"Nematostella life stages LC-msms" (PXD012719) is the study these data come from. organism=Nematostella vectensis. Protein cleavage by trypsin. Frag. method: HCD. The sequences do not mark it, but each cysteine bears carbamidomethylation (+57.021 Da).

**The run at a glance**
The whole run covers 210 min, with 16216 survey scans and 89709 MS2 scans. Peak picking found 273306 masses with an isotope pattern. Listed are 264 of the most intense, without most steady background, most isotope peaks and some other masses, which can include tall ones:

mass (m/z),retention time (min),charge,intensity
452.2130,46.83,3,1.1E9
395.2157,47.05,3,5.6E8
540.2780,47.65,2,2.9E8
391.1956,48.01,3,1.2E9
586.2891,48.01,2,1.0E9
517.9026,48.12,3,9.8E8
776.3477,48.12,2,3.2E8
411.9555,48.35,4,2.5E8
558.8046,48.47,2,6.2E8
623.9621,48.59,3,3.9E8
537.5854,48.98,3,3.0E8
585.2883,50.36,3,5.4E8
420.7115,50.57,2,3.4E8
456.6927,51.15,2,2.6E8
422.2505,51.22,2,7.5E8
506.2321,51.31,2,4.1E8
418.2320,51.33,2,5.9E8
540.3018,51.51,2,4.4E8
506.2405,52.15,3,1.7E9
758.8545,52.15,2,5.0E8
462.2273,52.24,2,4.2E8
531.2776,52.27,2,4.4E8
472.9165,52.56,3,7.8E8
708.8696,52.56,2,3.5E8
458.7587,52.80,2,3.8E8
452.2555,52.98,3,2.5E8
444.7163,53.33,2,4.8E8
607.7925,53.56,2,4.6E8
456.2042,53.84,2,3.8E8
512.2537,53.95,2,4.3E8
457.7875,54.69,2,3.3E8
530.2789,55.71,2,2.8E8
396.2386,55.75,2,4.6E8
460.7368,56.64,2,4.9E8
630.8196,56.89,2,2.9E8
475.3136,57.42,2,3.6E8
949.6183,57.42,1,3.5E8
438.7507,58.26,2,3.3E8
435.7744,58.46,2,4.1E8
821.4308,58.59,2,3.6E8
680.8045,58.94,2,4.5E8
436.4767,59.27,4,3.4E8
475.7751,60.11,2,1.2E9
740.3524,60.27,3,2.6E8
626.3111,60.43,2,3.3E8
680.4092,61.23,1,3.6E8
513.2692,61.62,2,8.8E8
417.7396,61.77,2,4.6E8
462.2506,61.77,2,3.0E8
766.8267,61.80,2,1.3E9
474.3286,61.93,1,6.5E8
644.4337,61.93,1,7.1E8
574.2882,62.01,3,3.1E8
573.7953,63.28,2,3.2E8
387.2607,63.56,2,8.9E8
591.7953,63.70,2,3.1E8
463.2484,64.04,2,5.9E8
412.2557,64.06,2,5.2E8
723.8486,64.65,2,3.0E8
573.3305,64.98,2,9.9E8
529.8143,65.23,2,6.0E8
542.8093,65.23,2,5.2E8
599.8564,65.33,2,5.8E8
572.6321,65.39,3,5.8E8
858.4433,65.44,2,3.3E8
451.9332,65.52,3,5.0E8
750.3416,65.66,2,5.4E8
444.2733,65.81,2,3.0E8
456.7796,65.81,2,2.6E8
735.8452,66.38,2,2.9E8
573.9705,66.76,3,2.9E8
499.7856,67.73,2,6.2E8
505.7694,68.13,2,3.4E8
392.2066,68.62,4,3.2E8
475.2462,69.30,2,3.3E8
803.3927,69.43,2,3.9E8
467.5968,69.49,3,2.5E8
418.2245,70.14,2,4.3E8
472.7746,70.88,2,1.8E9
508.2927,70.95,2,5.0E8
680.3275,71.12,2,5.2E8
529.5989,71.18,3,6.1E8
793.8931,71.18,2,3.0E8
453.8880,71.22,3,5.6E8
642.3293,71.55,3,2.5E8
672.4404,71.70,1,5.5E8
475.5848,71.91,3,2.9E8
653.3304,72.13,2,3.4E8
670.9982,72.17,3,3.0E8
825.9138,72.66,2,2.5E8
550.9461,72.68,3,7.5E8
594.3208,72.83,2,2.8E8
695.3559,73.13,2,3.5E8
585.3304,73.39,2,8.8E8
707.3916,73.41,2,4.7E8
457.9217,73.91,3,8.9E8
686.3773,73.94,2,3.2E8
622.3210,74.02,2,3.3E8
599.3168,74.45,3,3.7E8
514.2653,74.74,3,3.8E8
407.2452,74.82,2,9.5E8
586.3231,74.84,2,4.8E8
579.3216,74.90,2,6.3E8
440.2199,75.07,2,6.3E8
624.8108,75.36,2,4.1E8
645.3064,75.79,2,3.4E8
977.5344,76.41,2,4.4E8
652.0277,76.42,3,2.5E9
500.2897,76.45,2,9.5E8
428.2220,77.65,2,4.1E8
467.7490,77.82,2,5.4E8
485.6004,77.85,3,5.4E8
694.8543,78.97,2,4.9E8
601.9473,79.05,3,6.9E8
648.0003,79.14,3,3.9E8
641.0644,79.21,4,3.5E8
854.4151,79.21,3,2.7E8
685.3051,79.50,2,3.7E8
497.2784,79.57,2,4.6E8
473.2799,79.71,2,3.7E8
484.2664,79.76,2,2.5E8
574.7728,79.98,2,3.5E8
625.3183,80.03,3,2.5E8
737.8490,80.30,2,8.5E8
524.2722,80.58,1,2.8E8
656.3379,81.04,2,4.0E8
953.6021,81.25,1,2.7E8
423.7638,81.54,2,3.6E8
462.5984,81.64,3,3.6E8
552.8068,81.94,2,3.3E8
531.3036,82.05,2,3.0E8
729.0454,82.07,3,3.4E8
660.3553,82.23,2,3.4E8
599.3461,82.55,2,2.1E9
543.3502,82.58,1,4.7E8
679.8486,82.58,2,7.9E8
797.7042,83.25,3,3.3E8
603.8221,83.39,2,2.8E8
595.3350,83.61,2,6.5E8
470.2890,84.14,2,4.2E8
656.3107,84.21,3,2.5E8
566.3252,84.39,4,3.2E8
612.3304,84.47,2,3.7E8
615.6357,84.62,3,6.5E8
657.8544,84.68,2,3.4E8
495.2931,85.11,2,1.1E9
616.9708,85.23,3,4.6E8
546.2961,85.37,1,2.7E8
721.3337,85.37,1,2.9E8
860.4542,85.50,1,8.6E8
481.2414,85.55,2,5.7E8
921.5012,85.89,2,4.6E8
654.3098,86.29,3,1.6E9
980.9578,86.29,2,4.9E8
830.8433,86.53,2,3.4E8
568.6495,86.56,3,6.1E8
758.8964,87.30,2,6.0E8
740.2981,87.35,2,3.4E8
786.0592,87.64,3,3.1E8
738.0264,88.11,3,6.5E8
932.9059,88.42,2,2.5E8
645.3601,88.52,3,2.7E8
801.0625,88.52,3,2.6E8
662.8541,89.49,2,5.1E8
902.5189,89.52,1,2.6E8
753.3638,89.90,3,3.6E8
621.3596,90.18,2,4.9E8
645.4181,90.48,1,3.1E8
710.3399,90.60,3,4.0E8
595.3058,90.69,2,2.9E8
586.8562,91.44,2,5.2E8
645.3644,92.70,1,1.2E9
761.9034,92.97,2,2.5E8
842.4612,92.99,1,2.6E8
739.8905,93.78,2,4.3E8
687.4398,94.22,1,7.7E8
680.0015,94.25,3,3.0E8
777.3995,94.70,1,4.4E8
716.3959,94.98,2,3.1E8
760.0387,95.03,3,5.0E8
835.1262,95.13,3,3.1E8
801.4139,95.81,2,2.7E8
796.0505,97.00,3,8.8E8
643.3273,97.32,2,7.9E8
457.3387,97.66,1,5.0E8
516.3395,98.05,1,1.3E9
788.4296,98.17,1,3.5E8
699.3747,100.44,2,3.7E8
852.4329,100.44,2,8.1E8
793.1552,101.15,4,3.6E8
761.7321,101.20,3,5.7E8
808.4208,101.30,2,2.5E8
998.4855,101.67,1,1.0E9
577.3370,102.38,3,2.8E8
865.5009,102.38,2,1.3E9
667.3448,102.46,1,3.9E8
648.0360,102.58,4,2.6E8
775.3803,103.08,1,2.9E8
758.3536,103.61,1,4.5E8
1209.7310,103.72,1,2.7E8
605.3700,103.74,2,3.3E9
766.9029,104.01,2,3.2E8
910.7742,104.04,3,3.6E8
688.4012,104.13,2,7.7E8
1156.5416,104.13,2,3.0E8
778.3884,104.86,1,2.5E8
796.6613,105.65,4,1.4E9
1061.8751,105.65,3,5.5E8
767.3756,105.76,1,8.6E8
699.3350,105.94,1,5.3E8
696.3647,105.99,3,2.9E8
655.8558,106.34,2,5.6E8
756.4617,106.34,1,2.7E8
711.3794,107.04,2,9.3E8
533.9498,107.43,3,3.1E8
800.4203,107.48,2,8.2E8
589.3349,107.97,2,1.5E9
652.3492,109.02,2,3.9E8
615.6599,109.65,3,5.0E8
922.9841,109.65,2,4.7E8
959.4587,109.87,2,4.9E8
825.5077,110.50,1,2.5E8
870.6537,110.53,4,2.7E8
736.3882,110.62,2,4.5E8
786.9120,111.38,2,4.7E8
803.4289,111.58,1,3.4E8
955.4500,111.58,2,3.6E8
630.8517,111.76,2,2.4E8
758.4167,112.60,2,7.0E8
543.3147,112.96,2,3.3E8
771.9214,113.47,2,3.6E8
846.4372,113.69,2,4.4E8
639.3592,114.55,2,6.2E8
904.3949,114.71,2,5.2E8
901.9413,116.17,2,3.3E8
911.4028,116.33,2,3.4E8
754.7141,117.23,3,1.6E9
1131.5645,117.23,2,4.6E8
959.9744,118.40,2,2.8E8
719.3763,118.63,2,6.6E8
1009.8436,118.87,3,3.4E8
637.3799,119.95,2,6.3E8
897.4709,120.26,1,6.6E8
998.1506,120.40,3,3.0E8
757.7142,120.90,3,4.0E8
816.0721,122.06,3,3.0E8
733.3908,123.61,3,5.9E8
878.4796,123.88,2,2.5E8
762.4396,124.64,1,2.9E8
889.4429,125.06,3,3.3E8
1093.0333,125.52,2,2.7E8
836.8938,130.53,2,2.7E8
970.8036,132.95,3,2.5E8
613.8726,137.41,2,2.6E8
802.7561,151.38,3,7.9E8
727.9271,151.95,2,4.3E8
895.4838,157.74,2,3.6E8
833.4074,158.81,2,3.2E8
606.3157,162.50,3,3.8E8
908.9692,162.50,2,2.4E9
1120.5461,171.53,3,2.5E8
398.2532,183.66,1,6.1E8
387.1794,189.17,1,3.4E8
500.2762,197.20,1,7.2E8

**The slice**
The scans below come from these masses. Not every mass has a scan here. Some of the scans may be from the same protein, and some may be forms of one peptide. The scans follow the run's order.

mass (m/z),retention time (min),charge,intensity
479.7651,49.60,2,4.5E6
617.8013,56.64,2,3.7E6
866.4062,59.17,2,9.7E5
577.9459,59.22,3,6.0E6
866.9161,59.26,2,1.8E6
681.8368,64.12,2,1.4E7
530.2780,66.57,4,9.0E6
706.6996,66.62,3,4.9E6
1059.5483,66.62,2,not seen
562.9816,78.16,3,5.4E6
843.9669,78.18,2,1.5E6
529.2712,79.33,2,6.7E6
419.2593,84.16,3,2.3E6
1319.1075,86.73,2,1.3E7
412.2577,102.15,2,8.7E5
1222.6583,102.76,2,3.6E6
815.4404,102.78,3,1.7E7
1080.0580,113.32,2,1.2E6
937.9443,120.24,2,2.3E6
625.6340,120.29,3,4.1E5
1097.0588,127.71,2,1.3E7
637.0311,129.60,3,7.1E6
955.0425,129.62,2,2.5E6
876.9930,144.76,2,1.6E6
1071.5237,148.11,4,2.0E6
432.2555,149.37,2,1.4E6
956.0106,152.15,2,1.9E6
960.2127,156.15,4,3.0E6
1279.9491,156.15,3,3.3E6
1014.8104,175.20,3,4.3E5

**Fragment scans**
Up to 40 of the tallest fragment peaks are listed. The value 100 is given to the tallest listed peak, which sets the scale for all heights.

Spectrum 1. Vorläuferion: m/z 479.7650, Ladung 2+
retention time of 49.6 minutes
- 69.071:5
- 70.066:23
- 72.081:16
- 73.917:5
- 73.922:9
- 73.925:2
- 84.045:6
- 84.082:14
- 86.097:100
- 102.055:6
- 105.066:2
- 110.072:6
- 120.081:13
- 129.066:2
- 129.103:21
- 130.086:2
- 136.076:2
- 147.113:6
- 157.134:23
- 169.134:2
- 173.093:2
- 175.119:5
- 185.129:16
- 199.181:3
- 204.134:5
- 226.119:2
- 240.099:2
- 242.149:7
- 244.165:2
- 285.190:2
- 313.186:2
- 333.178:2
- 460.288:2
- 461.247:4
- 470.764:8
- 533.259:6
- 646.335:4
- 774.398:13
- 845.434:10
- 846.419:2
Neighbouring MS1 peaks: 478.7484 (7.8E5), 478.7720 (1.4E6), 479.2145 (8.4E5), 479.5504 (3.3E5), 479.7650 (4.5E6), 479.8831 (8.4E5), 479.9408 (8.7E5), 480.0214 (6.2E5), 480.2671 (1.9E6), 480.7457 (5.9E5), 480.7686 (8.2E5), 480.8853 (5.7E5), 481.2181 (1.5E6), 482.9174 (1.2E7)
Possible identities:
  IAGALAEEGK (0.99)
Protein: DhaK domain-containing protein (NEMVEDRAFT_v1g83220, A7RJ92)
Identified fragments:
* 147.113 = y1
* 204.134 = y2
* 333.178 = y3
* 533.259 = y5
* 646.335 = y6
* 774.398 = y8
* 845.434 = y9
* 185.129 = b2
* 242.149 = b3
* 313.186 = b4
* 129.103 = y1-H2O
* 130.086 = y1-NH3
* 157.134 = a2
* 285.190 = a4
* 129.066 = int. AG
* 84.045 = imm(E-H2O)
* 84.082 = imm(K-NH3)
* 86.097 = imm(L/I)
* 102.055 = imm(E)

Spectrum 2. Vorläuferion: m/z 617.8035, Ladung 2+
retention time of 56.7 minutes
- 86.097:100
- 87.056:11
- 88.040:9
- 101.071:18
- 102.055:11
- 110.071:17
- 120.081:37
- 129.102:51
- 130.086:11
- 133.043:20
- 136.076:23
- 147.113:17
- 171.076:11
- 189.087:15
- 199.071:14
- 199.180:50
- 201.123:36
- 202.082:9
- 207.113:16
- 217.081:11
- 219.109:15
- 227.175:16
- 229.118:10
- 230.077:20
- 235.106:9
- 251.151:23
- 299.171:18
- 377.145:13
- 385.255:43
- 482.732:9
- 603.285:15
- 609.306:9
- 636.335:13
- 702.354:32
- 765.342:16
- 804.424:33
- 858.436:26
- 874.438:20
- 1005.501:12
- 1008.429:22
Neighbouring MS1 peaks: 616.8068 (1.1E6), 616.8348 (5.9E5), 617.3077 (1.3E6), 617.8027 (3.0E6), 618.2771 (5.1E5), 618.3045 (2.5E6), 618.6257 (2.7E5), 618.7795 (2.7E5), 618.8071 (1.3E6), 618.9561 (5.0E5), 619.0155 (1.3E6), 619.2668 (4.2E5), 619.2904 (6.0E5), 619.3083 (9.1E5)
Possible identities:
  LLNEDAMATEK (0.65)
Protein: Transaldolase (NEMVEDRAFT_v1g177058, A7RF51), if the peptide is right
Identified fragments:
* 147.113 = y1
* 765.342 = y7
* 1008.429 = y9
* 227.175 = b2
* 129.102 = y1-H2O
* 130.086 = y1-NH3
* 199.180 = a2
* 86.097 = imm(L/I)
* 87.056 = imm(N)
* 88.040 = imm(D)
* 102.055 = imm(E)

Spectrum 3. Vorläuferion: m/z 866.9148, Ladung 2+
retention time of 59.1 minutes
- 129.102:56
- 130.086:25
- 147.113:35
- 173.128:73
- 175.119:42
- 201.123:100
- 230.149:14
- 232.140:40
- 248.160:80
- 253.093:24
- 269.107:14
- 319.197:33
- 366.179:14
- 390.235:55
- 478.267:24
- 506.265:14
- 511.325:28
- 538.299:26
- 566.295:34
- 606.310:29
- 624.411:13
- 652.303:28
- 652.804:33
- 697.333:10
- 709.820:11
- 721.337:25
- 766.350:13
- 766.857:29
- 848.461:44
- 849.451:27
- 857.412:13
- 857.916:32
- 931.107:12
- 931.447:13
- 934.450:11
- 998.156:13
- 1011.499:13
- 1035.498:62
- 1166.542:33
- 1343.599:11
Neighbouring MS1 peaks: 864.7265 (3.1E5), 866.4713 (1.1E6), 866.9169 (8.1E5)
Possible identities:
  TVIDHMTNVDTDAATK isolated at M+1 (0.99)
Protein: DhaK domain-containing protein (NEMVEDRAFT_v1g83220, A7RJ92)
Identified fragments:
* 147.113 = y1
* 248.160 = y2
* 319.197 = y3
* 390.235 = y4
* 606.310 = y6
* 721.337 = y7
* 934.450 = y9
* 1035.498 = y10
* 1166.542 = y11
* 652.303 = y12²⁺
* 709.820 = y13²⁺
* 766.350 = y14²⁺
* 201.123 = b2
* 566.295 = b5
* 697.333 = b6
* 1011.499 = b9
* 129.102 = y1-H2O
* 130.086 = y1-NH3
* 230.149 = y2-H2O
* 173.128 = a2
* 538.299 = a5
* 857.412 = parent-H2O²⁺
* 253.093 = int. DH
* 269.107 = int. HM
* 366.179 = int. IDH
* 652.804 = y12²⁺+i
* 766.857 = y14²⁺+i
* 857.916 = parent-H2O²⁺+i

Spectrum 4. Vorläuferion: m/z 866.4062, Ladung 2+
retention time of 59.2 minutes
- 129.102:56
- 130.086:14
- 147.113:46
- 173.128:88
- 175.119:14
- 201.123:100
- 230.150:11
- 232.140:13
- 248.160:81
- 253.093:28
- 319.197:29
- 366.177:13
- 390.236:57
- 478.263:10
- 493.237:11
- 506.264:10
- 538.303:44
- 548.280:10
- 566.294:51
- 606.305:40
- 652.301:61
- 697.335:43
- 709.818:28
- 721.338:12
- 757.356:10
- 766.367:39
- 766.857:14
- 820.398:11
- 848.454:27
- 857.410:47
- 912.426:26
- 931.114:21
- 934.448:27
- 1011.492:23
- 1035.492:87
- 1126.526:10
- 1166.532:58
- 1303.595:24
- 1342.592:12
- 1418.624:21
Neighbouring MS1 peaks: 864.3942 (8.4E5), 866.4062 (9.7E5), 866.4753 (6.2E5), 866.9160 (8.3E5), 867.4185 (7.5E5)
Possible identities:
  TVIDHMTNVDTDAATK (0.90)
Protein: DhaK domain-containing protein (NEMVEDRAFT_v1g83220, A7RJ92)
Identified fragments:
* 147.113 = y1
* 248.160 = y2
* 319.197 = y3
* 390.236 = y4
* 606.305 = y6
* 721.338 = y7
* 820.398 = y8
* 934.448 = y9
* 1035.492 = y10
* 1166.532 = y11
* 1303.595 = y12
* 652.301 = y12²⁺
* 1418.624 = y13
* 709.818 = y13²⁺
* 201.123 = b2
* 566.294 = b5
* 697.335 = b6
* 912.426 = b8
* 1011.492 = b9
* 1126.526 = b10
* 1342.592 = b12
* 129.102 = y1-H2O
* 130.086 = y1-NH3
* 230.150 = y2-H2O
* 757.356 = y14-H2O²⁺
* 548.280 = b5-H2O
* 173.128 = a2
* 538.303 = a5
* 857.410 = parent-H2O²⁺
* 253.093 = int. DH
* 366.177 = int. IDH

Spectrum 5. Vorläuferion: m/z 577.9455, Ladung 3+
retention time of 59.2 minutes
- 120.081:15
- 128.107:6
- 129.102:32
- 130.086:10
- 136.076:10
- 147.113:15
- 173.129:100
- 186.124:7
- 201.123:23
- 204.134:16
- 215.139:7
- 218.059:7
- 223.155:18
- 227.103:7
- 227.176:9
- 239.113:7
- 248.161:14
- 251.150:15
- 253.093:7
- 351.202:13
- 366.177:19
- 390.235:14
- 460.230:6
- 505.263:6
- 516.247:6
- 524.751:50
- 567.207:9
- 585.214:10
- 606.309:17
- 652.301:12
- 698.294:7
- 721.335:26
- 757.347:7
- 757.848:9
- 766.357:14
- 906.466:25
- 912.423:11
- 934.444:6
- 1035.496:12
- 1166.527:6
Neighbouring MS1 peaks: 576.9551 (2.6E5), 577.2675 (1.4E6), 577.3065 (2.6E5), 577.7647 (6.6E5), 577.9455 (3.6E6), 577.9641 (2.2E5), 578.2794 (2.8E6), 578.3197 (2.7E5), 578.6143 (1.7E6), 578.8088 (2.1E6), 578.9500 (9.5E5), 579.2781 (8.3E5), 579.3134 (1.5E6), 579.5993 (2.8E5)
Same neutral mass as scan 4, in a different charge state and at about the same time. Recurring here: that scan's y2, y4, y6, y7, y9, y10, y11 and y12²⁺.
Possible identities:
  TVIDHMTNVDTDAATK (0.99)
Protein: DhaK domain-containing protein (NEMVEDRAFT_v1g83220, A7RJ92)
Identified fragments:
* 147.113 = y1
* 248.161 = y2
* 390.235 = y4
* 505.263 = y5
* 606.309 = y6
* 721.335 = y7
* 934.444 = y9
* 1035.496 = y10
* 1166.527 = y11
* 652.301 = y12²⁺
* 766.357 = y14²⁺
* 201.123 = b2
* 912.423 = b8
* 129.102 = y1-H2O
* 130.086 = y1-NH3
* 757.347 = y14-H2O²⁺
* 757.848 = y14-NH3²⁺
* 173.129 = a2
* 253.093 = int. DH
* 366.177 = int. IDH

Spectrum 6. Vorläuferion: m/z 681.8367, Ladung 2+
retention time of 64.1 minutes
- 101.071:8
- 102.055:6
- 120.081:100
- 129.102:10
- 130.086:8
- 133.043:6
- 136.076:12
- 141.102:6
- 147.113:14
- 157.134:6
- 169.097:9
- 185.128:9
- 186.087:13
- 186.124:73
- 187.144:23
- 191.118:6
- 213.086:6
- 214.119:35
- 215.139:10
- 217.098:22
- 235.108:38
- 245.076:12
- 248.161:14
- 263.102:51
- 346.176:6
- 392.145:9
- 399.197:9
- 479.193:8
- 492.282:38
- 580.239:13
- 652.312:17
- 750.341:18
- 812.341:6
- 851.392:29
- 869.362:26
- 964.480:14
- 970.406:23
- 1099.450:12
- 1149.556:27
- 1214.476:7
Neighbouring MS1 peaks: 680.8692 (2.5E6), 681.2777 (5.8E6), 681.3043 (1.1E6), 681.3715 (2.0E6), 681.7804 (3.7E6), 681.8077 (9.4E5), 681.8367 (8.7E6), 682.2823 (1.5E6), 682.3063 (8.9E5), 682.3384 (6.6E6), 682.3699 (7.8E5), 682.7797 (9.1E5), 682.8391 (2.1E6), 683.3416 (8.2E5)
Possible identities:
  NVGQITGLTGCDK (0.99)
Protein: Transaldolase (NEMVEDRAFT_v1g177058, A7RF51)
Identified fragments:
* 147.113 = y1
* 479.193 = y4
* 580.239 = y5
* 750.341 = y7
* 851.392 = y8
* 964.480 = y9
* 1149.556 = y11
* 214.119 = b2
* 399.197 = b4
* 129.102 = y1-H2O
* 130.086 = y1-NH3
* 186.124 = a2
* 101.071 = imm(Q)
* 133.043 = imm(C(cam))

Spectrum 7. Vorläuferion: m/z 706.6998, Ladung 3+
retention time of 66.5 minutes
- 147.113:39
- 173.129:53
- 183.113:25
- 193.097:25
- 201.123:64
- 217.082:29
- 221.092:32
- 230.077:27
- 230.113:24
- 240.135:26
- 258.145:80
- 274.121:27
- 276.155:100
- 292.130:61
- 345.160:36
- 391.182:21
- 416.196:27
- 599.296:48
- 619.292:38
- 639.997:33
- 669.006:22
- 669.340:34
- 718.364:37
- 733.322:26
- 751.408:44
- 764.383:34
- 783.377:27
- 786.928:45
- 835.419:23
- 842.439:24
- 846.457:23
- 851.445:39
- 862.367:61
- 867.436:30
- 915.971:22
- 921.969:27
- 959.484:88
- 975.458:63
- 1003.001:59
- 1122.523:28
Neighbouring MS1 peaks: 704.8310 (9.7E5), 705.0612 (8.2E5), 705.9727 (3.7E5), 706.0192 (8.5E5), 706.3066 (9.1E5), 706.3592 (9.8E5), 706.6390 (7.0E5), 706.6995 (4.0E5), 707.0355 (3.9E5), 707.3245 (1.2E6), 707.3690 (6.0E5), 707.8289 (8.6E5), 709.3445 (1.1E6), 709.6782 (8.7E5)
Possible identities:
  LSSEEAGKLDIEKVEVDEK (0.99)
Protein: Transaldolase (NEMVEDRAFT_v1g177058, A7RF51)
Identified fragments:
* 147.113 = y1
* 276.155 = y2
* 391.182 = y3
* 619.292 = y5
* 718.364 = y6
* 846.457 = y7
* 751.408 = y13²⁺
* 786.928 = y14²⁺
* 851.445 = y15²⁺
* 915.971 = y16²⁺
* 959.484 = y17²⁺
* 639.997 = y17³⁺
* 1003.001 = y18²⁺
* 669.006 = y18³⁺
* 201.123 = b2
* 921.969 = b17²⁺
* 258.145 = y2-H2O
* 842.439 = y15-H2O²⁺
* 183.113 = b2-H2O
* 173.129 = a2
* 217.082 = int. SE
* 669.340 = y18³⁺+i

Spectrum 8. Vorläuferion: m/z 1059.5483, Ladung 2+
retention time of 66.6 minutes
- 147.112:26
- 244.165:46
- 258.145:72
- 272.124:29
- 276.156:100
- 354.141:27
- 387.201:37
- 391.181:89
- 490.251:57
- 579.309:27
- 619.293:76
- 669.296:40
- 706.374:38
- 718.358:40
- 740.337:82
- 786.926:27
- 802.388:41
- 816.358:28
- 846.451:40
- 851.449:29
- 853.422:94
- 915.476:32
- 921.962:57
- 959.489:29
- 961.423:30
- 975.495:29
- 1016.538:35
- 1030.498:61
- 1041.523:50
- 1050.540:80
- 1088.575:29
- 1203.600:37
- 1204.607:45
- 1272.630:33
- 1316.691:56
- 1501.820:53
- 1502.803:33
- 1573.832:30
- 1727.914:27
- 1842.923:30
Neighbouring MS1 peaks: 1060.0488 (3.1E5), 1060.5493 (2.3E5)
Same neutral mass as scan 7, at another charge and at about the same time. Recurring here: that scan's y2, y3, y5, y6, y7, y14²⁺, y15²⁺ and y17²⁺.
Possible identities:
  LSSEEAGKLDIEKVEVDEK (0.99)
Protein: Transaldolase (NEMVEDRAFT_v1g177058, A7RF51)
Identified fragments:
* 147.112 = y1
* 276.156 = y2
* 391.181 = y3
* 490.251 = y4
* 619.293 = y5
* 718.358 = y6
* 846.451 = y7
* 975.495 = y8
* 1088.575 = y9
* 1203.600 = y10
* 1316.691 = y11
* 1501.820 = y13
* 786.926 = y14²⁺
* 851.449 = y15²⁺
* 959.489 = y17²⁺
* 802.388 = b8
* 915.476 = b9
* 1030.498 = b10
* 1272.630 = b12
* 1727.914 = b16
* 1842.923 = b17
* 921.962 = b17²⁺
* 258.145 = y2-H2O
* 1050.540 = parent-H2O²⁺
* 1204.607 = y10+i

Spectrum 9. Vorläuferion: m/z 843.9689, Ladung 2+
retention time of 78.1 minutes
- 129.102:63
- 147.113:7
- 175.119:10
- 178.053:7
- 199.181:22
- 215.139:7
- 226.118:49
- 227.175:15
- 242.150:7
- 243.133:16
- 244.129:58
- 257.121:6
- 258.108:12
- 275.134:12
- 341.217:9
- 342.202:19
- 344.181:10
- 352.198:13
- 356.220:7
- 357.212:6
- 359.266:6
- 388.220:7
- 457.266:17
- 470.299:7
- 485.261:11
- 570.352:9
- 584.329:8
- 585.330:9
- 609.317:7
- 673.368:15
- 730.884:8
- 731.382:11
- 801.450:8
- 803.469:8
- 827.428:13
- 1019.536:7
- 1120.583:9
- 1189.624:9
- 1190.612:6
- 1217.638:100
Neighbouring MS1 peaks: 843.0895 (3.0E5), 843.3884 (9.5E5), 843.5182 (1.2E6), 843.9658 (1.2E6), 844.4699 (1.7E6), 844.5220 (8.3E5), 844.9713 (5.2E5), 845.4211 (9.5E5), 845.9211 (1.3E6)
Possible identities:
  LLDKPTSETLAEITR (0.99)
Protein: TOG domain-containing protein (NEMVEDRAFT_v1g168356, A7SAH1)
Identified fragments:
* 175.119 = y1
* 803.469 = y7
* 1019.536 = y9
* 1120.583 = y10
* 1217.638 = y11
* 609.317 = y11²⁺
* 673.368 = y12²⁺
* 730.884 = y13²⁺
* 227.175 = b2
* 342.202 = b3
* 470.299 = b4
* 585.330 = b11²⁺
* 199.181 = a2
* 344.181 = int. ETL
* 357.212 = int. LDK
* 731.382 = y13²⁺+i

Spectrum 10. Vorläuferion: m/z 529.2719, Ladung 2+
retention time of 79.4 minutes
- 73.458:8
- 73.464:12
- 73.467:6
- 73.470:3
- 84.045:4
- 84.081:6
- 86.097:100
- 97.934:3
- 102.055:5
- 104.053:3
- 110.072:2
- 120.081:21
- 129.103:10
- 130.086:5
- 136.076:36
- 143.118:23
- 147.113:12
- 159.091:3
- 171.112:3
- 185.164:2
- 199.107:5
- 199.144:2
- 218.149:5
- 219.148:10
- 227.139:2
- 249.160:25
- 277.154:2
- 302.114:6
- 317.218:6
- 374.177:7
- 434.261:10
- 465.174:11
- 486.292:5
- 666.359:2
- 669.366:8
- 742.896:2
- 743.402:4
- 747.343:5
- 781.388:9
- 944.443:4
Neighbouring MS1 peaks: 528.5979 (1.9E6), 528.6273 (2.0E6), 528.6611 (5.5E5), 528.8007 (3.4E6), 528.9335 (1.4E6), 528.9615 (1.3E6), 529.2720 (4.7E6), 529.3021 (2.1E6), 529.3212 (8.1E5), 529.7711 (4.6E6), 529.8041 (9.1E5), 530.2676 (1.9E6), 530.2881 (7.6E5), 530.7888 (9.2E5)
Possible identities:
  IYDWYVAK (0.99)
Protein: Transaldolase (NEMVEDRAFT_v1g177058, A7RF51)
Identified fragments:
* 147.113 = y1
* 218.149 = y2
* 317.218 = y3
* 666.359 = y5
* 781.388 = y6
* 944.443 = y7
* 277.154 = b2
* 129.103 = y1-H2O
* 130.086 = y1-NH3
* 249.160 = a2
* 143.118 = int. VA-CO
* 171.112 = int. VA
* 302.114 = int. DW
* 465.174 = int. YDW
* 84.081 = imm(K-NH3)
* 86.097 = imm(L/I)
* 136.076 = imm(Y)
* 159.091 = imm(W)

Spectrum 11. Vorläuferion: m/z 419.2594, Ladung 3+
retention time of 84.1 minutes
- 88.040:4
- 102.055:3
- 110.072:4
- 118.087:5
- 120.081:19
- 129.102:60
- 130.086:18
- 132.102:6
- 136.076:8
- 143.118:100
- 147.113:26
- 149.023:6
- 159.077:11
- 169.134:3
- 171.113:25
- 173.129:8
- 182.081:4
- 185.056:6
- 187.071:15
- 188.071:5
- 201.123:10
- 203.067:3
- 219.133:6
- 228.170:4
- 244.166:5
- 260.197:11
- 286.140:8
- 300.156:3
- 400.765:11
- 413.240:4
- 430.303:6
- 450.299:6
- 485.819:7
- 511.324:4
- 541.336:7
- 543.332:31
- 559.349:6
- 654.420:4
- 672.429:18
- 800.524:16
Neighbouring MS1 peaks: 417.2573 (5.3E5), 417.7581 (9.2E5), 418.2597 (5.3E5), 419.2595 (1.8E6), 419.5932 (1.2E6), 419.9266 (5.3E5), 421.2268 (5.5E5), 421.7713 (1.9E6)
Possible identities:
  AVDAVKLEGLLK (0.99)
Protein: Transaldolase (NEMVEDRAFT_v1g177058, A7RF51)
Identified fragments:
* 147.113 = y1
* 260.197 = y2
* 430.303 = y4
* 559.349 = y5
* 672.429 = y6
* 800.524 = y7
* 400.765 = y7²⁺
* 450.299 = y8²⁺
* 485.819 = y9²⁺
* 543.332 = y10²⁺
* 171.113 = b2
* 286.140 = b3
* 129.102 = y1-H2O
* 130.086 = y1-NH3
* 541.336 = y5-H2O
* 654.420 = y6-H2O
* 143.118 = a2
* 159.077 = int. DA-CO
* 187.071 = int. DA
* 228.170 = int. VK
* 300.156 = int. LEG
* 413.240 = int. LEGL
* 88.040 = imm(D)
* 102.055 = imm(E)

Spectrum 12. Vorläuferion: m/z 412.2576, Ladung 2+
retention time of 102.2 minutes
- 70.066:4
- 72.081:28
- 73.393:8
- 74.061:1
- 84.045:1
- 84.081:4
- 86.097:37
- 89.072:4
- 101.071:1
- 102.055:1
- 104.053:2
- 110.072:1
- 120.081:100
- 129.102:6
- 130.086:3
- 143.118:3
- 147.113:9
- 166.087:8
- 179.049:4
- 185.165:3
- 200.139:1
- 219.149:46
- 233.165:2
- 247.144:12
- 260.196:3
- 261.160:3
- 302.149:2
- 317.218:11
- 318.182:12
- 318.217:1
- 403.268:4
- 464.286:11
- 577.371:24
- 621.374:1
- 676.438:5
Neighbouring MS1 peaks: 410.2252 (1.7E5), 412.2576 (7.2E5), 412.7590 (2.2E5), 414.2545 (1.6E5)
Possible identities:
  FVLFGLK (0.99)
Protein: Transaldolase (NEMVEDRAFT_v1g177058, A7RF51)
Identified fragments:
* 147.113 = y1
* 260.196 = y2
* 317.218 = y3
* 464.286 = y4
* 577.371 = y5
* 676.438 = y6
* 247.144 = b2
* 129.102 = y1-H2O
* 130.086 = y1-NH3
* 219.149 = a2
* 233.165 = int. LF-CO
* 261.160 = int. LF
* 318.182 = int. LFG
* 72.081 = imm(V)
* 84.081 = imm(K-NH3)
* 86.097 = imm(L/I)
* 120.081 = imm(F)

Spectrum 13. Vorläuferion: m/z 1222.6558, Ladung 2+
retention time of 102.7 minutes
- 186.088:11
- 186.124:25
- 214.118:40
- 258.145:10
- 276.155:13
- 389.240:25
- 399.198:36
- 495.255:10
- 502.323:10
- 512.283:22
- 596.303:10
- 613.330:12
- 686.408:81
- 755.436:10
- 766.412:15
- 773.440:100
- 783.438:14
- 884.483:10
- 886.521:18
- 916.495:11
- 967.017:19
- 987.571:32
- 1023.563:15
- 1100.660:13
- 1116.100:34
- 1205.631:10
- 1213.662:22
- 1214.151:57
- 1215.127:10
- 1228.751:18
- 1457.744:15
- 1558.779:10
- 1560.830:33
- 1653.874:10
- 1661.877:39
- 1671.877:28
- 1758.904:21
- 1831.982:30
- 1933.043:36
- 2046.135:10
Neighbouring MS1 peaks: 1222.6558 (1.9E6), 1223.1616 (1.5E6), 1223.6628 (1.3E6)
Against scan 6, the neutral mass is about 1081.64 Da heavier. Recurring here: scan 6's b2 and b4. Shifted by that mass: that scan's y1 to 1228.751 (y11 here), y4 to 1560.830 (y14 here), y5 to 1661.877 (y15 here), y7 to 1831.982 (y17 here), y8 to 1933.043 (y18 here).
Possible identities:
  NVGQITGLTGCDKLTISPSLLEK (0.99)
Protein: Transaldolase (NEMVEDRAFT_v1g177058, A7RF51)
Identified fragments:
* 276.155 = y2
* 389.240 = y3
* 502.323 = y4
* 686.408 = y6
* 773.440 = y7
* 886.521 = y8
* 987.571 = y9
* 1100.660 = y10
* 1228.751 = y11
* 1560.830 = y14
* 1661.877 = y15
* 1831.982 = y17
* 916.495 = y17²⁺
* 1933.043 = y18
* 967.017 = y18²⁺
* 1023.563 = y19²⁺
* 1116.100 = y21²⁺
* 214.118 = b2
* 399.198 = b4
* 512.283 = b5
* 613.330 = b6
* 783.438 = b8
* 884.483 = b9
* 1457.744 = b14
* 1558.779 = b15
* 1671.877 = b16
* 1758.904 = b17
* 258.145 = y2-H2O
* 755.436 = y7-H2O
* 495.255 = b5-NH3
* 596.303 = b6-NH3
* 766.412 = b8-NH3
* 1653.874 = b16-H2O
* 186.124 = a2
* 1213.662 = parent-H2O²⁺
* 1214.151 = parent-NH3²⁺
* 186.088 = int. GQ

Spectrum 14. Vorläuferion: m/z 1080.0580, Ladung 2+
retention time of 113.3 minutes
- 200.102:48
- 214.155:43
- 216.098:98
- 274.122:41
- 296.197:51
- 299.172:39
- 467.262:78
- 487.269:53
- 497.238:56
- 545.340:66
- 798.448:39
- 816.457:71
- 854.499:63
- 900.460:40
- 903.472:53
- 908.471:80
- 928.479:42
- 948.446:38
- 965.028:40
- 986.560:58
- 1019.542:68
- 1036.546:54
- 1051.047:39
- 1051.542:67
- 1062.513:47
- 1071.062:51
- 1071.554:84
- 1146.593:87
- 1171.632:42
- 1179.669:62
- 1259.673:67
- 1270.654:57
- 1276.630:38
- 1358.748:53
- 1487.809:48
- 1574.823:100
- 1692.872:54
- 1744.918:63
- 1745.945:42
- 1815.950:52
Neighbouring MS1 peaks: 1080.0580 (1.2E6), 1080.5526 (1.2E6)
Possible identities:
  SGAAQGLSEVLCGLGVDRLEK (0.98)
Protein: TOG domain-containing protein (NEMVEDRAFT_v1g168356, A7SAH1)
Identified fragments:
* 545.340 = y4
* 816.457 = y7
* 986.560 = y9
* 1146.593 = y10
* 1259.673 = y11
* 1358.748 = y12
* 1574.823 = y14
* 1744.918 = y16
* 1036.546 = y20²⁺
* 216.098 = b3
* 798.448 = y7-H2O
* 928.479 = y17-NH3²⁺
* 1071.062 = parent-H2O²⁺
* 1071.554 = parent-NH3²⁺
* 200.102 = int. AQ
* 274.122 = int. LC
* 299.172 = int. QGL

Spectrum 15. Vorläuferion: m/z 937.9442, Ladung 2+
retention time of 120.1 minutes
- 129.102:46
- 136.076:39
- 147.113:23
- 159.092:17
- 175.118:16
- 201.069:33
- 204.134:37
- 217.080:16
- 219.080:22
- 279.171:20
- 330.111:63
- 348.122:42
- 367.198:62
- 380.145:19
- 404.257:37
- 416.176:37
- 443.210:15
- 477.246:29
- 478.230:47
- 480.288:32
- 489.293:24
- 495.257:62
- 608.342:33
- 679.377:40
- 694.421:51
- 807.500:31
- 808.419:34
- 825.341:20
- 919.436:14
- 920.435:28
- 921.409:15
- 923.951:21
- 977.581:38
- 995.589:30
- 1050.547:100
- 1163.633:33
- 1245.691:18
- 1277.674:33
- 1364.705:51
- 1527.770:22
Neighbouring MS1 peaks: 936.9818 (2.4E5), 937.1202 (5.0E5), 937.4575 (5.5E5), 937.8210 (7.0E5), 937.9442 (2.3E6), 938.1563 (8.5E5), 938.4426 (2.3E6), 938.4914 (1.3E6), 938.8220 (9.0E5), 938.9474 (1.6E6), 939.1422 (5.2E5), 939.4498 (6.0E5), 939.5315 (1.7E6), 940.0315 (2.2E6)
Possible identities:
  MSEYSNLLEEAIQYGK (0.99)
Protein: Transaldolase (NEMVEDRAFT_v1g177058, A7RF51)
Identified fragments:
* 147.113 = y1
* 204.134 = y2
* 367.198 = y3
* 495.257 = y4
* 608.342 = y5
* 679.377 = y6
* 808.419 = y7
* 1050.547 = y9
* 1163.633 = y10
* 1277.674 = y11
* 1364.705 = y12
* 1527.770 = y13
* 219.080 = b2
* 348.122 = b3
* 825.341 = b7
* 129.102 = y1-H2O
* 477.246 = y4-H2O
* 478.230 = y4-NH3
* 201.069 = b2-H2O
* 330.111 = b3-H2O
* 921.409 = b8-NH3
* 217.080 = int. SE
* 380.145 = int. SEY
* 136.076 = imm(Y)

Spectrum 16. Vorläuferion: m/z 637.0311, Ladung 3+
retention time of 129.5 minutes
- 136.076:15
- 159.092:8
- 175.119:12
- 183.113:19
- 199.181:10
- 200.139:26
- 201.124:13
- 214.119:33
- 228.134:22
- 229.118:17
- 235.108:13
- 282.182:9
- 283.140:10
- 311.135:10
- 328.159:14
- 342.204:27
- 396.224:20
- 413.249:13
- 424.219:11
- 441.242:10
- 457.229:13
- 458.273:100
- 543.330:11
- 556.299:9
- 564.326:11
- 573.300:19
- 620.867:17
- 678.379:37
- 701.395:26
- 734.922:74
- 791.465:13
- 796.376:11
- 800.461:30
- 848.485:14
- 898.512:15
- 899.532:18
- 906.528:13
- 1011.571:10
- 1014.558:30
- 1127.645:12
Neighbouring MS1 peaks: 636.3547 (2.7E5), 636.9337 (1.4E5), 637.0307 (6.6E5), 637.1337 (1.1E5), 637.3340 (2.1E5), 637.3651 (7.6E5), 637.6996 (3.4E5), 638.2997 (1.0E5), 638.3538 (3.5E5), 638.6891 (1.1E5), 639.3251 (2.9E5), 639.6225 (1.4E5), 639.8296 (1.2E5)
Possible identities:
  GGVNIIDLLDVVKDPVSR (0.99)
Protein: non-specific serine/threonine protein kinase (NEMVEDRAFT_v1g166091, A7S3V6)
Identified fragments:
* 175.119 = y1
* 458.273 = y4
* 573.300 = y5
* 701.395 = y6
* 800.461 = y7
* 899.532 = y8
* 1014.558 = y9
* 1127.645 = y10
* 564.326 = y10²⁺
* 620.867 = y11²⁺
* 678.379 = y12²⁺
* 734.922 = y13²⁺
* 791.465 = y14²⁺
* 848.485 = y15²⁺
* 214.119 = b3
* 328.159 = b4
* 441.242 = b5
* 311.135 = b4-NH3
* 424.219 = b5-NH3
* 413.249 = a5
* 200.139 = int. NI-CO
* 201.124 = int. ID-CO
* 228.134 = int. NI
* 229.118 = int. ID
* 342.204 = int. IID
* 457.229 = int. DLLD

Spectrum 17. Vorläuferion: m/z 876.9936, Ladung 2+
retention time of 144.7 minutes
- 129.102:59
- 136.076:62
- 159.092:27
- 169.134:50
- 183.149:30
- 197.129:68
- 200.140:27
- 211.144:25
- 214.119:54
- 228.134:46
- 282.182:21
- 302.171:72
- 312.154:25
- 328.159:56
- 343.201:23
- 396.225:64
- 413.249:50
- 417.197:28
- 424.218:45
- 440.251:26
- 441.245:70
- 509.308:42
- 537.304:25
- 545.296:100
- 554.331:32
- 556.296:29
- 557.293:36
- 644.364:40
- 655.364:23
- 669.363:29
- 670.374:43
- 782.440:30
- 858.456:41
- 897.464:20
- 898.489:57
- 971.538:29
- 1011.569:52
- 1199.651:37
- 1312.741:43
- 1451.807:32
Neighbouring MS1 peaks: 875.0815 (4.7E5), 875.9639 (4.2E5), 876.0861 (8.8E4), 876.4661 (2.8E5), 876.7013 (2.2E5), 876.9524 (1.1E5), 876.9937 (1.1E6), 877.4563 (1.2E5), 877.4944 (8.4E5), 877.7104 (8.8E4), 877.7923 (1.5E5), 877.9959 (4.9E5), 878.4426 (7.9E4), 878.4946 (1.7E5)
Against scan 16, the neutral mass is about 156.10 Da lighter. Shared peaks include scan 16's b3, b4 and b5. Shifted by that mass: that scan's y4 to 302.171 (y3 here), y5 to 417.197 (y4 here), y6 to 545.296 (y5 here), y7 to 644.364 (y6 here), y9 to 858.456 (y8 here).
Possible identities:
  GGVNIIDLLDVVKDPVS (0.99)
Protein: non-specific serine/threonine protein kinase (NEMVEDRAFT_v1g166091, A7S3V6)
Identified fragments:
* 302.171 = y3
* 417.197 = y4
* 545.296 = y5
* 644.364 = y6
* 858.456 = y8
* 971.538 = y9
* 1199.651 = y11
* 1312.741 = y12
* 214.119 = b3
* 328.159 = b4
* 441.245 = b5
* 554.331 = b6
* 669.363 = b7
* 782.440 = b8
* 1451.807 = b14
* 424.218 = b5-NH3
* 537.304 = b6-NH3
* 413.249 = a5
* 169.134 = int. PV-CO
* 197.129 = int. PV
* 200.140 = int. NI-CO
* 228.134 = int. NI
* 312.154 = int. DPV
* 440.251 = int. VKDP

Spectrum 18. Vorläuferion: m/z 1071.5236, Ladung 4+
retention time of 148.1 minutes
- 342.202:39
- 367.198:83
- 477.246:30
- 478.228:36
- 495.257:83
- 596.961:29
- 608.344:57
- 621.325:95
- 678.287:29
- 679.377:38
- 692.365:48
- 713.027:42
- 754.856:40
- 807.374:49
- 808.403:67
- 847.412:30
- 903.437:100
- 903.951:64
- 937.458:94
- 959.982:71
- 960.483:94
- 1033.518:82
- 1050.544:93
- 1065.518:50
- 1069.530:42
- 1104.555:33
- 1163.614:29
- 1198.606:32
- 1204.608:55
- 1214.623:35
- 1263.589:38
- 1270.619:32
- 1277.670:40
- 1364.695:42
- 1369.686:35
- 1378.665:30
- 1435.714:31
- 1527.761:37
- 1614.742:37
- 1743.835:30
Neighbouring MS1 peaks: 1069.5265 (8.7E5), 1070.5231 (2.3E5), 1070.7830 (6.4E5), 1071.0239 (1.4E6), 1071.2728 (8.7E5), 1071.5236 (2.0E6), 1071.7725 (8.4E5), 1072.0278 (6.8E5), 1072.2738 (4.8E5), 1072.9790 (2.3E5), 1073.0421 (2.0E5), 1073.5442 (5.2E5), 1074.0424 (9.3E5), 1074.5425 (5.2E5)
Possible identities:
  SIDKFKPTDCTTNPSLIFAAAQMSEYSNLLEEAIQYGK isolated at M+2 (0.80)
  SIDKFKPTDCTTNPSLIFAAAQ(+0.98)MSEYSNLLEEAIQYGK isolated at M+1 (0.10)
Either deamidation, or the instrument picked a heavier isotope.
Protein: Transaldolase (NEMVEDRAFT_v1g177058, A7RF51)
Identified fragments (top candidate):
* 367.198 = y3
* 495.257 = y4
* 608.344 = y5
* 679.377 = y6
* 937.458 = y8
* 1050.544 = y9
* 1163.614 = y10
* 1277.670 = y11
* 1364.695 = y12
* 1527.761 = y13
* 1743.835 = y15
* 754.856 = b13²⁺
* 903.437 = b16²⁺
* 959.982 = b17²⁺
* 1033.518 = b18²⁺
* 713.027 = b19³⁺
* 1104.555 = b20²⁺
* 477.246 = y4-H2O
* 478.228 = y4-NH3
* 1378.665 = y25-NH3²⁺
* 1435.714 = y26-NH3²⁺
* 960.483 = b17²⁺+i

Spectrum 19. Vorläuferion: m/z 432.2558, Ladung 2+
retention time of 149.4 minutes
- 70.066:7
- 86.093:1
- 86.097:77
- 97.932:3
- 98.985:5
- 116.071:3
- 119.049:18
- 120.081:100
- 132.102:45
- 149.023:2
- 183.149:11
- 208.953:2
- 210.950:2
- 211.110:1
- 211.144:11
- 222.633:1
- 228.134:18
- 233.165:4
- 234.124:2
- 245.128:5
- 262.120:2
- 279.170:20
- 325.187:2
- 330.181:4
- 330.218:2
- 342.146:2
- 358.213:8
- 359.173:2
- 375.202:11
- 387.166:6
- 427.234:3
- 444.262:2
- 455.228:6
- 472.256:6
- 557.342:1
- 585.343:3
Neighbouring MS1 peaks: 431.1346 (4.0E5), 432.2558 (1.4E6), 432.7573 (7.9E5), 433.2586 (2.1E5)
Possible identities:
  (+43.01)-AIIPFFI (0.40)
  (+43.01)-AILPFFI (0.40)
These differ only by I and L, which have the same mass.
Protein: Potassium channel (Shak6, K9MYZ4)
Identified fragments (top candidate):
* 132.102 = y1
* 279.170 = y2
* 228.134 = b2
* 585.343 = b5
* 557.342 = a5
* 183.149 = int. IP-CO
* 211.144 = int. IP
* 245.128 = int. PF
* 358.213 = int. IPF
* 70.066 = imm(P)
* 86.097 = imm(L/I)
* 120.081 = imm(F)

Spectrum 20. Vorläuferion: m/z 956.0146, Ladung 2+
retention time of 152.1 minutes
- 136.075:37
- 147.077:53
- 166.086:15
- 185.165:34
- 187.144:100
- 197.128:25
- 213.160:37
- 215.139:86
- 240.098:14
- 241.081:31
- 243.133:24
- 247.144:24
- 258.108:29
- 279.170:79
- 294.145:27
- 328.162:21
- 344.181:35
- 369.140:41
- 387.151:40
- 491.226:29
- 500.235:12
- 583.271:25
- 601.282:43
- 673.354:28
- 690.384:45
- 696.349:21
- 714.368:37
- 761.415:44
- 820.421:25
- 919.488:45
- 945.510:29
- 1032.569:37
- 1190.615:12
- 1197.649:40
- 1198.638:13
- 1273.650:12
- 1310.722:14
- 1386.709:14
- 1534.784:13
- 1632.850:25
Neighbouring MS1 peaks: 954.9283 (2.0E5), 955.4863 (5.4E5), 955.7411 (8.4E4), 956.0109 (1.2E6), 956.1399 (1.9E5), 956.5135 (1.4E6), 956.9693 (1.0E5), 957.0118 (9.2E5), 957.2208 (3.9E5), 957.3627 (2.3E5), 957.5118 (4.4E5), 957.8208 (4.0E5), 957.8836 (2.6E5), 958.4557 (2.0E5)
Possible identities:
  TLEEQISAASDKLFVLF (0.99)
Protein: Transaldolase (NEMVEDRAFT_v1g177058, A7RF51)
Identified fragments:
* 166.086 = y1
* 279.170 = y2
* 1197.649 = y11
* 1310.722 = y12
* 215.139 = b2
* 344.181 = b3
* 601.282 = b5
* 714.368 = b6
* 1386.709 = b13
* 1632.850 = b15
* 197.128 = b2-H2O
* 583.271 = b5-H2O
* 696.349 = b6-H2O
* 187.144 = a2
* 185.165 = int. VL-CO
* 213.160 = int. VL
* 240.098 = int. EQ-H2O
* 243.133 = int. LE
* 247.144 = int. FV
* 258.108 = int. EQ
* 369.140 = int. EEQ-H2O
* 387.151 = int. EEQ
* 500.235 = int. LEEQ

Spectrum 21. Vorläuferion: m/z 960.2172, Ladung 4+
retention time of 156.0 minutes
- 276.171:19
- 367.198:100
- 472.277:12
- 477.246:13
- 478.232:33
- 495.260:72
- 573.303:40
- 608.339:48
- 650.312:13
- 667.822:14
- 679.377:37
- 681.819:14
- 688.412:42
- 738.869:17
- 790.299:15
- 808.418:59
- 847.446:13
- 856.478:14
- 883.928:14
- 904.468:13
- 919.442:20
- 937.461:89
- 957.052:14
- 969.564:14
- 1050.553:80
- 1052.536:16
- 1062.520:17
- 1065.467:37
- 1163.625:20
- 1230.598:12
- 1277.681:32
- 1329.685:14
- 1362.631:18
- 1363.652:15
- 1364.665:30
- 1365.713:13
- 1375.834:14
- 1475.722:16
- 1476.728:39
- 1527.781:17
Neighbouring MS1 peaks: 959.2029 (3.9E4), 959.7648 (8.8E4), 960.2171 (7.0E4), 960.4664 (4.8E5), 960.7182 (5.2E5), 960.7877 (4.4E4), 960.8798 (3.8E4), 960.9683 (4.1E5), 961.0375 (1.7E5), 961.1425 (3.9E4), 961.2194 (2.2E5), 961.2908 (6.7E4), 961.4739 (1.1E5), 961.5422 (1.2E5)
Relative to scan 15, this peptide measures about 1962.97 Da heavier. Shared peaks include scan 15's y4, y5, y6, y7, y9, y10, y11 and y13.
Possible identities:
  FKPTDCTTNPSLIFAAAQMSEYSNLLEEAIQYGK (0.90)
Protein: Transaldolase (NEMVEDRAFT_v1g177058, A7RF51)
Identified fragments:
* 367.198 = y3
* 495.260 = y4
* 608.339 = y5
* 679.377 = y6
* 808.418 = y7
* 937.461 = y8
* 1050.553 = y9
* 1163.625 = y10
* 1277.681 = y11
* 1527.781 = y13
* 276.171 = b2
* 1065.467 = b9
* 1362.631 = b12
* 681.819 = b12²⁺
* 1475.722 = b13
* 477.246 = y4-H2O
* 478.232 = y4-NH3
* 919.442 = y8-H2O

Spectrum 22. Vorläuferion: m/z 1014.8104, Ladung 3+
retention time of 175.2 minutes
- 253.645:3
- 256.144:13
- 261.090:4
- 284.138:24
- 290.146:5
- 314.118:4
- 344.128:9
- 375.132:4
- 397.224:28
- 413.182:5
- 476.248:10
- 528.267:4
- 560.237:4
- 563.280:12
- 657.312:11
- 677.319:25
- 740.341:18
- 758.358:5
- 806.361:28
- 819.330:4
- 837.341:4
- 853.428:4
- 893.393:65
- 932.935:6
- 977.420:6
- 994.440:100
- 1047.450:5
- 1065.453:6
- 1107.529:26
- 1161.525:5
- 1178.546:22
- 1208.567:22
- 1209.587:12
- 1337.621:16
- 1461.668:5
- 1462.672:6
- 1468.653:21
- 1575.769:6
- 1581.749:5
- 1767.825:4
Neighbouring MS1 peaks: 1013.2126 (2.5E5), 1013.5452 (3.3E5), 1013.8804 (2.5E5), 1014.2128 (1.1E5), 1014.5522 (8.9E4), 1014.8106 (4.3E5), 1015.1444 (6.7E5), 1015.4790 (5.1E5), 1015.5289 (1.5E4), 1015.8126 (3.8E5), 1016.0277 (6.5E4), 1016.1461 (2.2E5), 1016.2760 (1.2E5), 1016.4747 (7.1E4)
Possible identities:
  GMGEESFVDLLPWLMETLTSENSSVDR (0.99)
Protein: TOG domain-containing protein (NEMVEDRAFT_v1g168356, A7SAH1)
Identified fragments:
* 290.146 = y2
* 476.248 = y4
* 563.280 = y5
* 677.319 = y6
* 806.361 = y7
* 893.393 = y8
* 994.440 = y9
* 1107.529 = y10
* 1208.567 = y11
* 1337.621 = y12
* 1468.653 = y13
* 1581.749 = y14
* 1767.825 = y15
* 932.935 = y16²⁺
* 375.132 = b4
* 837.341 = b8
* 1065.453 = b10
* 1178.546 = b11
* 1461.668 = b13
* 977.420 = y9-NH3
* 819.330 = b8-H2O
* 1047.450 = b10-H2O
* 256.144 = int. PW-CO
* 261.090 = int. ME
* 284.138 = int. PW
* 397.224 = int. LPW
* 528.267 = int. PWLM
* 1462.672 = b13+i

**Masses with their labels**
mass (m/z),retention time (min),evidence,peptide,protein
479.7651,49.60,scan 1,IAGALAEEGK,DhaK domain-containing protein (A7RJ92)
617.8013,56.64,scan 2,LLNEDAMATEK (uncertain),"Transaldolase (A7RF51), if the peptide is right"
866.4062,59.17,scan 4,TVIDHMTNVDTDAATK,DhaK domain-containing protein (A7RJ92)
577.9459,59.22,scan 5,TVIDHMTNVDTDAATK,DhaK domain-containing protein (A7RJ92)
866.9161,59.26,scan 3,TVIDHMTNVDTDAATK isolated at M+1,DhaK domain-containing protein (A7RJ92)
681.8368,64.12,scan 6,NVGQITGLTGCDK,Transaldolase (A7RF51)
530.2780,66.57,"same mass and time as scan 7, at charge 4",LSSEEAGKLDIEKVEVDEK,Transaldolase (A7RF51)
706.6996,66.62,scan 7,LSSEEAGKLDIEKVEVDEK,Transaldolase (A7RF51)
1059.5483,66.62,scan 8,LSSEEAGKLDIEKVEVDEK,Transaldolase (A7RF51)
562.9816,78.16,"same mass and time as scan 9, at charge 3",LLDKPTSETLAEITR,TOG domain-containing protein (A7SAH1)
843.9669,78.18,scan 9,LLDKPTSETLAEITR,TOG domain-containing protein (A7SAH1)
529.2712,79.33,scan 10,IYDWYVAK,Transaldolase (A7RF51)
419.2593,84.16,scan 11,AVDAVKLEGLLK,Transaldolase (A7RF51)
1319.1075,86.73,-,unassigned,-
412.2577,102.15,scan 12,FVLFGLK,Transaldolase (A7RF51)
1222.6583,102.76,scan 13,NVGQITGLTGCDKLTISPSLLEK,Transaldolase (A7RF51)
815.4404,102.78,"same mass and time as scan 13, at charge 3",NVGQITGLTGCDKLTISPSLLEK,Transaldolase (A7RF51)
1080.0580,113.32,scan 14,SGAAQGLSEVLCGLGVDRLEK,TOG domain-containing protein (A7SAH1)
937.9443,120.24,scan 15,MSEYSNLLEEAIQYGK,Transaldolase (A7RF51)
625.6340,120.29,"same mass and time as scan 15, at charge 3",MSEYSNLLEEAIQYGK,Transaldolase (A7RF51)
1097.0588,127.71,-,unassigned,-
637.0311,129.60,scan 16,GGVNIIDLLDVVKDPVSR,non-specific serine/threonine protein kinase (A7S3V6)
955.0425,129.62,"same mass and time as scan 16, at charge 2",GGVNIIDLLDVVKDPVSR,non-specific serine/threonine protein kinase (A7S3V6)
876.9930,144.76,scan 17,GGVNIIDLLDVVKDPVS,non-specific serine/threonine protein kinase (A7S3V6)
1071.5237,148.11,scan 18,SIDKFKPTDCTTNPSLIFAAAQMSEYSNLLEEAIQYGK isolated at M+2 (uncertain),Transaldolase (A7RF51)
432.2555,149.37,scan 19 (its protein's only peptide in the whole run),(+43.01)-AIIPFFI (I or L uncertain),Shak6 (rests on one peptide)
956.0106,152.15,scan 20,TLEEQISAASDKLFVLF,Transaldolase (A7RF51)
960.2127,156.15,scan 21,FKPTDCTTNPSLIFAAAQMSEYSNLLEEAIQYGK,Transaldolase (A7RF51)
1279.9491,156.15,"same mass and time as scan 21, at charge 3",FKPTDCTTNPSLIFAAAQMSEYSNLLEEAIQYGK,Transaldolase (A7RF51)
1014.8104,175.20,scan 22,GMGEESFVDLLPWLMETLTSENSSVDR,TOG domain-containing protein (A7SAH1)

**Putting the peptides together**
- Scans 1, 3, 4 and 5: 2 peptides of DhaK domain-containing protein (NEMVEDRAFT_v1g83220, A7RJ92). These scans cover residues 9-18 and 86-101 of its 170 residues.
- Scans 6, 7, 8, 10, 11, 12, 13, 15, 18, 20 and 21: 10 peptides of Transaldolase (NEMVEDRAFT_v1g177058, A7RF51). These scans cover residues 23-60, 65-84, 183-190, 230-252, 264-282 and 306-317 of its 323 residues. Scan 2 may belong here too.
- Scans 9, 14 and 22: 3 peptides of TOG domain-containing protein (NEMVEDRAFT_v1g168356, A7SAH1). These scans cover residues 344-391 and 1290-1304 of its 1330 residues.
- Scans 16 and 17: 2 peptides of non-specific serine/threonine protein kinase (NEMVEDRAFT_v1g166091, A7S3V6). These scans cover residues 91-108 of its 371 residues.